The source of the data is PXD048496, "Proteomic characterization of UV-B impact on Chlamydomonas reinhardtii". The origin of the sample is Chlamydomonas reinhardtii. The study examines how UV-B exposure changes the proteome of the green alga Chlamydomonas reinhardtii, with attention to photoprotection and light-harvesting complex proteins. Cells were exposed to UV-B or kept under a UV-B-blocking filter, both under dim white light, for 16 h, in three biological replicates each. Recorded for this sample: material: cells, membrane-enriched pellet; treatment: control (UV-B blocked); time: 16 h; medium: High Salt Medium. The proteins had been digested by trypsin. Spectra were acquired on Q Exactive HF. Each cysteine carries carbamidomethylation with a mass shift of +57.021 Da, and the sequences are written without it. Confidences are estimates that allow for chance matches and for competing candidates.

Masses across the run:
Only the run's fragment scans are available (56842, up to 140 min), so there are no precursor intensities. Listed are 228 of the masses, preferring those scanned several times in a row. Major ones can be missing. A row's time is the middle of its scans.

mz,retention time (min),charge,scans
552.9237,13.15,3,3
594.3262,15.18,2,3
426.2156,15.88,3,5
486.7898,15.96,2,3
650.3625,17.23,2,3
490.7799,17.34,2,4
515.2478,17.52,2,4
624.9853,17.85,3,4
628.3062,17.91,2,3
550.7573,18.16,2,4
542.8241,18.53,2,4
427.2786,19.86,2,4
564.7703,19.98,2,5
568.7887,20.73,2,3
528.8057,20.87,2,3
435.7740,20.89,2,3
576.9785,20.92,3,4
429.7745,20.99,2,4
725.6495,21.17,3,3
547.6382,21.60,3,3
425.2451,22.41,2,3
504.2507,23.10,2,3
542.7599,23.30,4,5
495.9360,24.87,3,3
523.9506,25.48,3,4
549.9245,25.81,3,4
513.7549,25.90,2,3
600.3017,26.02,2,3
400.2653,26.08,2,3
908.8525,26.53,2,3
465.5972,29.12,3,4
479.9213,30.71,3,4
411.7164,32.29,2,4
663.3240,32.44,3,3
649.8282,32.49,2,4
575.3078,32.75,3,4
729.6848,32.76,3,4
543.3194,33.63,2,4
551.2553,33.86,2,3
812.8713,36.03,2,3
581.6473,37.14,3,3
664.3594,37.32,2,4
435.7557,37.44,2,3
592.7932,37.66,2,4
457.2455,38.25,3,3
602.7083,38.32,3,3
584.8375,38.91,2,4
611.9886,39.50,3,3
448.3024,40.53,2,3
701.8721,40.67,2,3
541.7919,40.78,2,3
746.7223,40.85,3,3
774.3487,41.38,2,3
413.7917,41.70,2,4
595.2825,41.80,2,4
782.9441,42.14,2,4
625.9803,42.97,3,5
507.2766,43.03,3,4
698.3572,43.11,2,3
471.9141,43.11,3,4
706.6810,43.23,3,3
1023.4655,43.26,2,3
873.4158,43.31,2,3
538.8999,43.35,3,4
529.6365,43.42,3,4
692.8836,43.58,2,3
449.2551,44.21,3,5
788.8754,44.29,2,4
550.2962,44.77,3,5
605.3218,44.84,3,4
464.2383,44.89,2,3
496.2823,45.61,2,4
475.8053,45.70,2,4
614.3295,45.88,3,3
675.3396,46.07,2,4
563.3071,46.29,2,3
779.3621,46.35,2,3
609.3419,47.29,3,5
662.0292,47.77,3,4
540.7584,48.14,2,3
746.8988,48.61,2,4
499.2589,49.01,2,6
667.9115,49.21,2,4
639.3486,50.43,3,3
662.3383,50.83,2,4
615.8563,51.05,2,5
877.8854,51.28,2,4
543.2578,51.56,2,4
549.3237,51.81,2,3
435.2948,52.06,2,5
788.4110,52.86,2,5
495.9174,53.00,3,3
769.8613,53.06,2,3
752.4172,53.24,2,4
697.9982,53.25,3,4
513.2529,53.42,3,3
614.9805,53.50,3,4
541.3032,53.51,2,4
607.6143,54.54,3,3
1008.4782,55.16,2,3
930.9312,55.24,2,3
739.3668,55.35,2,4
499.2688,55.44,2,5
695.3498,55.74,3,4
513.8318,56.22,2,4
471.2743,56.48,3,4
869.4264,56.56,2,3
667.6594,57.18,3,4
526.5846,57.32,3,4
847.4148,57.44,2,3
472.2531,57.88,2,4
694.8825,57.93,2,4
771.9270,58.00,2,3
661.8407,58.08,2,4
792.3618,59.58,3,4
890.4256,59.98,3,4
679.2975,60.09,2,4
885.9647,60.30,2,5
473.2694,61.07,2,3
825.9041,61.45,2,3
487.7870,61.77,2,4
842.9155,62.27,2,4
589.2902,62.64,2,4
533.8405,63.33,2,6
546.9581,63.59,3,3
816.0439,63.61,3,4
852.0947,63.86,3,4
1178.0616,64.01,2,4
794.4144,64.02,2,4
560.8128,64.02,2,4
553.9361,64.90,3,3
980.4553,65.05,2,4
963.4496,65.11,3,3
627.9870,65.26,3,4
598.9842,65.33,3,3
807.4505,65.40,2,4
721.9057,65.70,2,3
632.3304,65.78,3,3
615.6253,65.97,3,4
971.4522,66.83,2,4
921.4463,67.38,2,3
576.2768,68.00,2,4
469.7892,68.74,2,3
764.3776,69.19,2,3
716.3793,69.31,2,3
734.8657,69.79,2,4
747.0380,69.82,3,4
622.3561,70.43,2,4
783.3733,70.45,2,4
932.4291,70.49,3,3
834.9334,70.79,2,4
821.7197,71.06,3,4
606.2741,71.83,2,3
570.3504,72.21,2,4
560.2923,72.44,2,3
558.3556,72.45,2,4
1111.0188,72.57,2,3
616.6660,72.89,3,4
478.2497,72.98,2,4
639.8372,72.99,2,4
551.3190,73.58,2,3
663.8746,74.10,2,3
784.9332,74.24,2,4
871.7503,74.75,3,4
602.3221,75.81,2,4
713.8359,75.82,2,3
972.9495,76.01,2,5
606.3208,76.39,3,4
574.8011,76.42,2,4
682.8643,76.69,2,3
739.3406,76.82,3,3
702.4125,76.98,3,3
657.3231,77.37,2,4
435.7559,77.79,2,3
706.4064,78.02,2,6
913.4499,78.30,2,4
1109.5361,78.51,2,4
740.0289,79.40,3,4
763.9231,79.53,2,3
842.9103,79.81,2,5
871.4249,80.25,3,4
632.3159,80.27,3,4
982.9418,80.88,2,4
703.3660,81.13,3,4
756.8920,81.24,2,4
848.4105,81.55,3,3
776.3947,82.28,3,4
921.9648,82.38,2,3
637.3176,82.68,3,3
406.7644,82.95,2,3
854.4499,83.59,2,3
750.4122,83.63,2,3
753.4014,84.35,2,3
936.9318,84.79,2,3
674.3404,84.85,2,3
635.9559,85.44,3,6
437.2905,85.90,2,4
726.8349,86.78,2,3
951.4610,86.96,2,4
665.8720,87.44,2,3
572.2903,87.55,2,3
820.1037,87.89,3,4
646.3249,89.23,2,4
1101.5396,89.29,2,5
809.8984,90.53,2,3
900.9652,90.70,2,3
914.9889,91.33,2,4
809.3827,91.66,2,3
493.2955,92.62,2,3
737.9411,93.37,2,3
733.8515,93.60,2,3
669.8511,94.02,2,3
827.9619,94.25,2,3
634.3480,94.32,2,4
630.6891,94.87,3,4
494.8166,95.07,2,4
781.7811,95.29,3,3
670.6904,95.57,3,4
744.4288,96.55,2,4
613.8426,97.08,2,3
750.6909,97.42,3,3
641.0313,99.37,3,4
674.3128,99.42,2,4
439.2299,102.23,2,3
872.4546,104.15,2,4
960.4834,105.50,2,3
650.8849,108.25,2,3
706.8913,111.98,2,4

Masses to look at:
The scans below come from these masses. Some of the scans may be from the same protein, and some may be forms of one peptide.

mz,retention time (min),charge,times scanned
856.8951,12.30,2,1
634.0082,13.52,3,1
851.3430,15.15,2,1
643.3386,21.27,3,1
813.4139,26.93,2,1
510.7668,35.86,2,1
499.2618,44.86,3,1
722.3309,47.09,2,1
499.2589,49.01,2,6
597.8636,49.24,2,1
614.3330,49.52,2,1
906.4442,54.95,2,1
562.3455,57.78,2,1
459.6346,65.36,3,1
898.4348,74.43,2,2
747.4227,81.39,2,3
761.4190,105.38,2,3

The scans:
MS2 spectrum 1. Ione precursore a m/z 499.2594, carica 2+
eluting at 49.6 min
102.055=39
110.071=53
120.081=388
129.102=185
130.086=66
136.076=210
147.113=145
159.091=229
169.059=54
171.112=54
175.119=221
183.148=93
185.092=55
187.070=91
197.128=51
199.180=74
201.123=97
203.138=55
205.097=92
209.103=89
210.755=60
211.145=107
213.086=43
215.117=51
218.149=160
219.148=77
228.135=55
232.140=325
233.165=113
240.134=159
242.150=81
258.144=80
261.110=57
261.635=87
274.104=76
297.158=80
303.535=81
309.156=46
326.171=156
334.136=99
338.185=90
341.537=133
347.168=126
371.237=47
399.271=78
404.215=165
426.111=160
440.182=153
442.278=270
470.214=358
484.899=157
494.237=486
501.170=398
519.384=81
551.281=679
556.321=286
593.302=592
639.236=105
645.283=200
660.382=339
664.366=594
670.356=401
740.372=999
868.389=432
Marked peaks: 120.081 imm F, 175.119 y1, 215.117 y2-NH3, 232.140 y2, 240.134 b3-H2O, 258.144 b3, 297.158 y5 2+, 347.168 y3, 494.237 y4, 593.302 y5, 740.372 y6
Hits: {"GSLFVFDGR": "99%"}

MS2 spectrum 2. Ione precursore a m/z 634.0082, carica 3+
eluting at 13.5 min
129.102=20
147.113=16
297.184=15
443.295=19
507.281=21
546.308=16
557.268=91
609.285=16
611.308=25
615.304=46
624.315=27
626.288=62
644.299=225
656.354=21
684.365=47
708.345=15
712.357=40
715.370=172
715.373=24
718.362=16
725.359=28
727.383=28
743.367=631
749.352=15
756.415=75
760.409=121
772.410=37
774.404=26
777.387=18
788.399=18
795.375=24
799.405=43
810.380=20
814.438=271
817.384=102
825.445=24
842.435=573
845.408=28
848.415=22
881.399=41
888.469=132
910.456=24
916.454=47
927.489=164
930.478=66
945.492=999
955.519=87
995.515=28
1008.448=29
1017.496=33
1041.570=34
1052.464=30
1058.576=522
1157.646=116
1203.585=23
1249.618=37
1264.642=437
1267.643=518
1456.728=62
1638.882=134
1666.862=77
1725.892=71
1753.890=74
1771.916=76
Marked peaks: 129.102 y1-H2O, 147.113 y1, 557.268 b5, 626.288 b6-H2O, 644.299 b6, 715.373 a7, 725.359 b7-H2O, 743.367 b7, 760.409 y6, 777.387 b14 2+, 814.438 a8, 842.435 b8, 888.469 y7, 927.489 y8-H2O, 945.492 y8, 955.519 b9, 995.515 b10-NH3, 1058.576 y9, 1157.646 y10, 1456.728 b13, 1666.862 b15, 1753.890 b16
Hits: {"VREGDSVVIGQCRPLSK": "99%"}

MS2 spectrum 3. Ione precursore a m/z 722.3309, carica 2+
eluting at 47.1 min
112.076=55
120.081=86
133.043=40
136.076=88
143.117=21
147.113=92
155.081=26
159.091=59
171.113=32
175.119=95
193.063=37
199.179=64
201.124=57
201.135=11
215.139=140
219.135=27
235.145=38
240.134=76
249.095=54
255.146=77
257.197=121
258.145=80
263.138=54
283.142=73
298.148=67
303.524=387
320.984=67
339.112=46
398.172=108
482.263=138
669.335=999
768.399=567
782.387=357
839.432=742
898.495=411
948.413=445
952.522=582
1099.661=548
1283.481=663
Marked peaks: 120.081 imm F, 133.043 imm C(cam), 136.076 imm Y, 143.117 internal AV-CO, 171.113 internal AV, 175.119 y1, 240.134 internal AVS-H2O, 255.146 y2-NH3, 258.145 internal AVS, 398.172 internal SFY, 669.335 y5, 768.399 y6, 839.432 y7, 952.522 y8
Hits: {"SDCELAVSFYPR": "90%"}

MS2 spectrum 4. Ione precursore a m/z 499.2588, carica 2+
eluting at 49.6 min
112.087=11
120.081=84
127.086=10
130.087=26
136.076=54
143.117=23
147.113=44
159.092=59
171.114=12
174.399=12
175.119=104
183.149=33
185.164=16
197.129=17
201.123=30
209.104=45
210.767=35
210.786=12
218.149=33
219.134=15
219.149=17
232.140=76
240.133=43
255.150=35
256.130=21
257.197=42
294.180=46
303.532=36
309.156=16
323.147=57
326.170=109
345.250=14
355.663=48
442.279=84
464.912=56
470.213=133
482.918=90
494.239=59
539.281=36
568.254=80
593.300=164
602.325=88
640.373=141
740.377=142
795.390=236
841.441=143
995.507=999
Same precursor as scan 1 and at about the same time. Recurring here: that scan's y1, y2, y4, y5 and y6.
Marked peaks: 112.087 imm R-NH3, 120.081 imm F, 175.119 y1, 232.140 y2, 240.133 b3-H2O, 494.239 y4, 593.300 y5, 740.377 y6
Hits: {"GSLFVFDGR": "99%"}

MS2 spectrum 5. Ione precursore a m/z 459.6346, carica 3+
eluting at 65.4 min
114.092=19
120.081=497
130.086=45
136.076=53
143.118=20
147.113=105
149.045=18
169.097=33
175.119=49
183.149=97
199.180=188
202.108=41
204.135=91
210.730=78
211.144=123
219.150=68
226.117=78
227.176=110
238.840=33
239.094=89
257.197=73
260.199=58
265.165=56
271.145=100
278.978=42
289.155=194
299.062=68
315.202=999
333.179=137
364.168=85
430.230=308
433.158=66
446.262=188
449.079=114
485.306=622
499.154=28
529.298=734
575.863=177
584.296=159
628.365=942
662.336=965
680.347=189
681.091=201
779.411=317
Marked peaks: 130.086 y1-NH3, 147.113 y1, 199.180 a2, 227.176 b2, 260.199 y2, 485.306 y4, 575.863 y10 2+
Hits: {"LLPLLDKVPQLK": "90%"}

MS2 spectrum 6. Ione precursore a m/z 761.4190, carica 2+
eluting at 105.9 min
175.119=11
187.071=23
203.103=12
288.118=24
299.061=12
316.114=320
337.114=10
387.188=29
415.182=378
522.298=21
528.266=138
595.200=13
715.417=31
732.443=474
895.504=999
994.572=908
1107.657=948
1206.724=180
Marked peaks: 175.119 y1, 187.071 b2, 288.118 a3, 316.114 b3, 387.188 a4, 415.182 b4, 522.298 y4, 528.266 b5, 715.417 y6-NH3, 732.443 y6, 895.504 y7, 994.572 y8, 1107.657 y9, 1206.724 y10
Hits: {"(fo)-SAEVLVYPIFTVR": "85%", "something unlisted": "15%"}

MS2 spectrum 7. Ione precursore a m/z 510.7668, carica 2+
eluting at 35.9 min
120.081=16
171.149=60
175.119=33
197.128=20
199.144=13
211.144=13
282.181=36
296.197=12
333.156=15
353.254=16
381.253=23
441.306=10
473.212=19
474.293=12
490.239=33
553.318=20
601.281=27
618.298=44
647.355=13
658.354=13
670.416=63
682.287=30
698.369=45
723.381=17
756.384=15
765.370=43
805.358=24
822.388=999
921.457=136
Marked peaks: 120.081 imm F, 171.149 a2, 175.119 y1, 199.144 b2, 333.156 internal GFQ, 473.212 y3-NH3, 490.239 y3, 618.298 y4, 765.370 y5, 805.358 y6-NH3, 822.388 y6, 921.457 y7
Hits: {"VVGFQWER": "99%"}

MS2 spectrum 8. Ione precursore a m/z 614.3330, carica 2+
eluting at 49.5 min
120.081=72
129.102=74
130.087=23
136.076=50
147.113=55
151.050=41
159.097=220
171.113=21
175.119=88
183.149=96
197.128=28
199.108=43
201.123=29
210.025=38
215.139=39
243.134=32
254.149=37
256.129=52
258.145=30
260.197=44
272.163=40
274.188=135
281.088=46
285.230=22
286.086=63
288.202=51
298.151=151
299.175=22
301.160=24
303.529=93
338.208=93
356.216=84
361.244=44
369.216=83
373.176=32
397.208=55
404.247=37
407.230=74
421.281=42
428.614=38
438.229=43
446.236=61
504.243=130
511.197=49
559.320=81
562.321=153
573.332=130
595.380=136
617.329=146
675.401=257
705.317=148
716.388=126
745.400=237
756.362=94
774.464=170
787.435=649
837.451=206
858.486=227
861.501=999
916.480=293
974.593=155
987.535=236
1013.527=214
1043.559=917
Marked peaks: 175.119 y1, 197.128 b2-H2O, 215.139 b2, 274.188 y2, 397.208 internal PEAV, 504.243 y4, 617.329 y5, 716.388 y6, 787.435 y7, 916.480 y8, 1013.527 y9
Hits: {"LTPEAVLDDVR": "99%"}

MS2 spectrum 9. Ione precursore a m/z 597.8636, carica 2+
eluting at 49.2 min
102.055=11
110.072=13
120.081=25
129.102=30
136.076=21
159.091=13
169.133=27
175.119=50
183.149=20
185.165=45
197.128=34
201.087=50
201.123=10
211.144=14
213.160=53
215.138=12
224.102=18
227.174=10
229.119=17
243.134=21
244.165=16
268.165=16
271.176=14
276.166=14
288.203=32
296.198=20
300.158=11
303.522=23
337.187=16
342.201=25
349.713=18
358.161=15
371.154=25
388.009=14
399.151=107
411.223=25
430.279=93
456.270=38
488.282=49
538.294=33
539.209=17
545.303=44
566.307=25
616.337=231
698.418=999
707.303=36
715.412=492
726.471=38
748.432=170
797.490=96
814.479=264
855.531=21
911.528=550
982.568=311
Marked peaks: 169.133 internal PV-CO, 175.119 y1, 185.165 a2, 197.128 internal PV, 201.123 internal DL-CO, 213.160 b2, 229.119 internal DL, 268.165 internal VAP, 296.198 internal PVV, 300.158 y6-NH3 2+, 430.279 y4, 456.270 y9 2+, 545.303 y5, 616.337 y6, 715.412 y7, 814.479 y8, 911.528 y9, 982.568 y10
Hits: {"LVAPVVADLAAR": "99%"}

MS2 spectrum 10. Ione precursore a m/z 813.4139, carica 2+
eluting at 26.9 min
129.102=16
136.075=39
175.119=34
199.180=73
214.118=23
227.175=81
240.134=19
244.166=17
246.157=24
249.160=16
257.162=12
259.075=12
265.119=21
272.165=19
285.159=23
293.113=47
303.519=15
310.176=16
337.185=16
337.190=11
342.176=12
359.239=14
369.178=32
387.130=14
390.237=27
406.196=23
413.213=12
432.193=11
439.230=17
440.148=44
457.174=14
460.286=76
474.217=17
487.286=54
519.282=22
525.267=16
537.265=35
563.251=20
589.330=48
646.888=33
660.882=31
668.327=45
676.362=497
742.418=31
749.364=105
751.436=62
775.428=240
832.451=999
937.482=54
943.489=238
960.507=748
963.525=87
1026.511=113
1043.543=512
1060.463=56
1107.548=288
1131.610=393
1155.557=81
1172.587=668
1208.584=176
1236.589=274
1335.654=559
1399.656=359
Marked peaks: 136.075 imm Y, 175.119 y1, 199.180 a2, 227.175 b2, 246.157 y2, 265.119 internal YE-CO, 293.113 internal YE, 359.239 y3, 390.237 b3, 406.196 internal LYE, 432.193 internal M(ox)QGV, 440.148 internal YEM(ox), 460.286 y4, 519.282 b4, 589.330 y5, 676.362 y6, 775.428 y7, 832.451 y8, 943.489 y9-NH3, 960.507 y9, 1043.543 y10-CH4SO, 1107.548 y10, 1172.587 y11-CH4SO, 1236.589 y11, 1335.654 y12-CH4SO, 1399.656 y12
Hits: {"ILYEM(ox)QGVSETIAR": "99%"}

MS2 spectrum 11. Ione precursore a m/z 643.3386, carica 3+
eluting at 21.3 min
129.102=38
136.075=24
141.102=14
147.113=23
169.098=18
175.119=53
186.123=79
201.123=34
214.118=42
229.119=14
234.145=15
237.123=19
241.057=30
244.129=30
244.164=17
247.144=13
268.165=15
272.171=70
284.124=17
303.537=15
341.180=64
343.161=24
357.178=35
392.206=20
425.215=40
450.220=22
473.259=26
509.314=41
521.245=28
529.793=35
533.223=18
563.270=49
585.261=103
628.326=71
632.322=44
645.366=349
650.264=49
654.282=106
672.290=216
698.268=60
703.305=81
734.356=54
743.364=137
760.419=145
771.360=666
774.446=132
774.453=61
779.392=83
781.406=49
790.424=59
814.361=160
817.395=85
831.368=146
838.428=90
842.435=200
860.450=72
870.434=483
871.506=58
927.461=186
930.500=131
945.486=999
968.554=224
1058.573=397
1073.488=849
Against scan 2, this peptide measures about 27.99 Da heavier. Recurring here: scan 2's y1, y6, y8 and y9. Shifted by that mass: that scan's b5 to 585.261, b6 to 672.290, b7 to 771.360, b8 to 870.434.
Marked peaks: 129.102 y1-H2O, 147.113 y1, 201.123 internal LS, 234.145 y2, 284.124 b5-H2O 2+, 473.259 y8 2+, 529.793 y9 2+, 585.261 b5, 654.282 b6-H2O, 672.290 b6, 734.356 b13-NH3 2+, 743.364 a7, 760.419 y6, 771.360 b7, 842.435 a8, 870.434 b8, 945.486 y8, 1058.573 y9
Hits: {"(fo)-VREGDSVVIGQCRPLSK": "80%", "something unlisted": "20%"}

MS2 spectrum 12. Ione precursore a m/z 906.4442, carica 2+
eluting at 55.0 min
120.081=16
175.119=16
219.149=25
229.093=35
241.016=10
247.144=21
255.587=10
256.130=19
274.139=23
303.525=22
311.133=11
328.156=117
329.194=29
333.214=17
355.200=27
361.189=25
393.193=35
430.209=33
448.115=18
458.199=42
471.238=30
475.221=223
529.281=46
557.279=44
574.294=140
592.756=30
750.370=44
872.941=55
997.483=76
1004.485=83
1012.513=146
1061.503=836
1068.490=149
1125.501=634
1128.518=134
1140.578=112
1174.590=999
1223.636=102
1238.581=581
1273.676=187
Marked peaks: 120.081 imm F, 175.119 y1, 219.149 a2, 247.144 b2, 329.194 y3-CH4SO, 361.189 b3, 393.193 y3, 458.199 b4-NH3, 475.221 b4, 557.279 b5-NH3, 574.294 b5, 750.370 y6-H2O, 1061.503 y10-CH4SO, 1068.490 y9, 1125.501 y10, 1174.590 y11-CH4SO, 1238.581 y11
Hits: {"FVNNVIGGENFIDM(ox)AR": "99%"}

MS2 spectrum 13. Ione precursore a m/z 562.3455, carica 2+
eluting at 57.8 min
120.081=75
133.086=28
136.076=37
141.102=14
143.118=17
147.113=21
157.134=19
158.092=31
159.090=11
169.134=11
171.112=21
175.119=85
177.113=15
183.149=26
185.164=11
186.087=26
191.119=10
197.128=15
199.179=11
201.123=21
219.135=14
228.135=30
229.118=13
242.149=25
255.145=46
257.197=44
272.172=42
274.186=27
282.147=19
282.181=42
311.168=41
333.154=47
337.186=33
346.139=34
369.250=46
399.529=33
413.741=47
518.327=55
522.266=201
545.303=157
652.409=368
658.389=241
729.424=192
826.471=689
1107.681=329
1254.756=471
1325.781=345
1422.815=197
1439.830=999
Marked peaks: 157.134 a2, 158.092 y1-NH3, 175.119 y1, 274.186 y2, 282.181 internal ALP, 413.741 y8 2+, 545.303 y5, 658.389 y6, 729.424 y7, 826.471 y8
Hits: {"LALPALAAEVR": "99%"}

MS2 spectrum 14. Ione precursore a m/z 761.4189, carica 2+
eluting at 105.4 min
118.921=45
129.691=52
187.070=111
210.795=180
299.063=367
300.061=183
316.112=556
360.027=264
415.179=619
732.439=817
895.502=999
Marked peaks: 187.070 b2, 316.112 b3, 415.179 b4, 732.439 y6, 895.502 y7
Hits: {"(fo)-SAEVLVYPIFTVR": "40%", "something unlisted": "60%"}

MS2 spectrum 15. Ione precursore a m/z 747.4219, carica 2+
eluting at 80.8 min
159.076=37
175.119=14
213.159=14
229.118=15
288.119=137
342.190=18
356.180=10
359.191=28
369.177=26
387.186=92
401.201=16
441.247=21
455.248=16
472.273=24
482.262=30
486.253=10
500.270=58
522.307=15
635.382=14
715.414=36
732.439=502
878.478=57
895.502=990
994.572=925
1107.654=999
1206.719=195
Compared with scan 6, this peptide measures about 27.99 Da lighter. Recurring here: scan 6's y1, y4, y6, y7, y8, y9 and y10. Shifted by that mass: that scan's b2 to 159.076, b3 to 288.119, b4 to 387.186, b5 to 500.270.
Marked peaks: 159.076 b2, 175.119 y1, 213.159 internal VL, 229.118 internal EV, 288.119 b3, 359.191 a4, 369.177 b4-H2O, 387.186 b4, 472.273 a5, 482.262 b5-H2O, 500.270 b5, 522.307 y4, 635.382 y5, 715.414 y6-NH3, 732.439 y6, 878.478 y7-NH3, 895.502 y7, 994.572 y8, 1107.654 y9, 1206.719 y10
Hits: {"SAEVLVYPIFTVR": "99%"}

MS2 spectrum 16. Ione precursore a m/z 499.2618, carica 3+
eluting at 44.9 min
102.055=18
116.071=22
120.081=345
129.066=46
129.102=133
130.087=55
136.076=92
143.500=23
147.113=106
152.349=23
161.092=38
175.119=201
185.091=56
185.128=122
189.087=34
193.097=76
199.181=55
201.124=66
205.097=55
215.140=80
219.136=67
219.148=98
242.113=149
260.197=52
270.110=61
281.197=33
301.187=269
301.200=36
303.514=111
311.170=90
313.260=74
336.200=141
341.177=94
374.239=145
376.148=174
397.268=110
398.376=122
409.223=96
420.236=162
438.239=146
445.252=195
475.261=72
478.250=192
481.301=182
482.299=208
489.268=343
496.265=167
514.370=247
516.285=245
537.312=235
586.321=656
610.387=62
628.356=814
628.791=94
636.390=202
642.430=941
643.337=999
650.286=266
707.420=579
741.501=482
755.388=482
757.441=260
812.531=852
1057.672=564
Marked peaks: 129.066 b2, 129.102 y1-H2O, 130.087 y1-NH3, 136.076 imm Y, 147.113 y1, 301.187 y3, 420.236 y4-H2O, 438.239 y4, 537.312 y5, 636.390 y6, 707.420 y7
Hits: {"GAPDYWVAVVHPGK": "90%"}

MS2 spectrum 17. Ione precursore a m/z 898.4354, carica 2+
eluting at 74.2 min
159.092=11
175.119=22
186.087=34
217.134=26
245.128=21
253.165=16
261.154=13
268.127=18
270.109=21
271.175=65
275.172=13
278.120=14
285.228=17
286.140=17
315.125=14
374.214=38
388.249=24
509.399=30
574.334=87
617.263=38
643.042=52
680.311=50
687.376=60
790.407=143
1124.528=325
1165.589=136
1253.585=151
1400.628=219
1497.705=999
Marked peaks: 159.092 imm W, 186.087 b3, 217.134 internal PF-CO, 245.128 internal PF, 275.172 y3, 388.249 y4, 574.334 y5, 790.407 y7, 1124.528 y10, 1253.585 y11, 1400.628 y12, 1497.705 y13
Hits: {"GAGIPFEGNYSEWLGAK": "99%"}

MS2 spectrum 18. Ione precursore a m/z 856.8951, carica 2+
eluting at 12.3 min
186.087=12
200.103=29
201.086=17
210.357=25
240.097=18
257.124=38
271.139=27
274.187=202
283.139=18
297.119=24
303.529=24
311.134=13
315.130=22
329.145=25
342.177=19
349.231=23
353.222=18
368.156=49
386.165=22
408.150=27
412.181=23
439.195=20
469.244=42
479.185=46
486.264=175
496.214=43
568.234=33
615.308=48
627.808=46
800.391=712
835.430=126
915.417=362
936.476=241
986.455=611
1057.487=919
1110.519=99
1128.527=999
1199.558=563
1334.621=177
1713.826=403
Marked peaks: 186.087 internal GQ, 200.103 b3, 201.086 internal AE, 257.124 internal GQA, 271.139 internal QAA, 274.187 y2, 297.119 internal EGQ-H2O, 311.134 b4-H2O, 315.130 internal EGQ, 329.145 b4, 342.177 internal QAAA, 368.156 b5-H2O, 386.165 b5, 469.244 y4-NH3, 486.264 y4, 496.214 b6-H2O, 568.234 b7-NH3, 615.308 y5, 800.391 y8, 915.417 y9, 986.455 y10, 1057.487 y11, 1110.519 y12-H2O, 1128.527 y12, 1199.558 y13
Hits: {"GAAEGQAAAADGGAEPDVR": "99%"}

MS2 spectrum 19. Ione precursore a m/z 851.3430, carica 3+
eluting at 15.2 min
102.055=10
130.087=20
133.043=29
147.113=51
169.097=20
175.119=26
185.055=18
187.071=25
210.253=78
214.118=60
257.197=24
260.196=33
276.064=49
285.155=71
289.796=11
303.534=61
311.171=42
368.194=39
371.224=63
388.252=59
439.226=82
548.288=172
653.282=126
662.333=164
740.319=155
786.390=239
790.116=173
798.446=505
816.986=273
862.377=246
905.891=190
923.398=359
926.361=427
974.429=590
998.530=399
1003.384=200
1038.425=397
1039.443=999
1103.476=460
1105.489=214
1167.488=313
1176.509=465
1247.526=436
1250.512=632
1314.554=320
Marked peaks: 102.055 imm E, 130.087 y1-NH3, 133.043 imm C(cam), 147.113 y1, 260.196 y2, 371.224 y3-NH3, 388.252 y3, 548.288 y4, 662.333 y5, 923.398 y7, 926.361 b8, 974.429 y8-CH4SO, 1038.425 y8, 1039.443 b9, 1103.476 y9-CH4SO, 1167.488 y9, 1250.512 b11-CH4SO
Hits: {"SGEM(ox)YRGELCDAEDNM(ox)NCQLK": "99%"}

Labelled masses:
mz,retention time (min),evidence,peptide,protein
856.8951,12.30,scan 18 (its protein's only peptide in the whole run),GAAEGQAAAADGGAEPDVR,tRNA nucleotidyltransferase/poly(A) polymerase RNA and SrmB- binding domain-containing protein (A0A2K3CQM4) (rests on one peptide)
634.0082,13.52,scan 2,VREGDSVVIGQCRPLSK,Small ribosomal subunit protein uS17 N-terminal domain-containing protein (A8JHC3)
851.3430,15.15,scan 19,SGEM(ox)YRGELCDAEDNM(ox)NCQLK,Small nuclear ribonucleoprotein Sm D3 (A8I0E2)
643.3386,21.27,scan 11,(fo)-VREGDSVVIGQCRPLSK (uncertain),"Small ribosomal subunit protein uS17 N-terminal domain-containing protein (A8JHC3), if the peptide is right"
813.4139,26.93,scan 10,ILYEM(ox)QGVSETIAR,rpl16
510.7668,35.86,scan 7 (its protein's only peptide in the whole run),VVGFQWER,Mitochondrial putative NADH:ubiquinone oxidoreductase 6.5 kDa subunit (Q6QIV8) (rests on one peptide)
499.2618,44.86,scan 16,GAPDYWVAVVHPGK,rpl16
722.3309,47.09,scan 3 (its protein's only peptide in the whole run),SDCELAVSFYPR,Uncharacterized protein (A8HPS9) (rests on one peptide)
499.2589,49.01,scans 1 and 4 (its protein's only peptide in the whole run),GSLFVFDGR,Rhodanese domain-containing protein (A0A2K3DR88) (rests on one peptide)
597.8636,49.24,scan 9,LVAPVVADLAAR,Thioredoxin domain-containing protein (A0A2K3D9J2)
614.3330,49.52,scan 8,LTPEAVLDDVR,Thioredoxin domain-containing protein (A0A2K3D9J2)
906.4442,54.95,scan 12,FVNNVIGGENFIDM(ox)AR,Uncharacterized protein (A8J0N1)
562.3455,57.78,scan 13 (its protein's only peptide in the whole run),LALPALAAEVR,C3H1-type domain-containing protein (A0A2K3CW83) (rests on one peptide)
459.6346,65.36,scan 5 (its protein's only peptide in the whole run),LLPLLDKVPQLK,"Dihydroorotase, mitochondrial (A0A2K3D822) (rests on one peptide)"
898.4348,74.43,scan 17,GAGIPFEGNYSEWLGAK,ABC transporter domain-containing protein (A8JCJ9)
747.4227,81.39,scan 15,SAEVLVYPIFTVR,psbF
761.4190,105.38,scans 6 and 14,(fo)-SAEVLVYPIFTVR,psbF

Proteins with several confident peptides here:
- Scans 8 and 9: 2 peptides of Thioredoxin domain-containing protein (CHLRE_10g426400v5, A0A2K3D9J2). These scans cover residues 144-154 and 176-187 of its 278 residues.
- Scans 10 and 16: 2 peptides of Large ribosomal subunit protein uL16c (rpl16, P05726). These scans cover residues 88-115 of its 136 residues.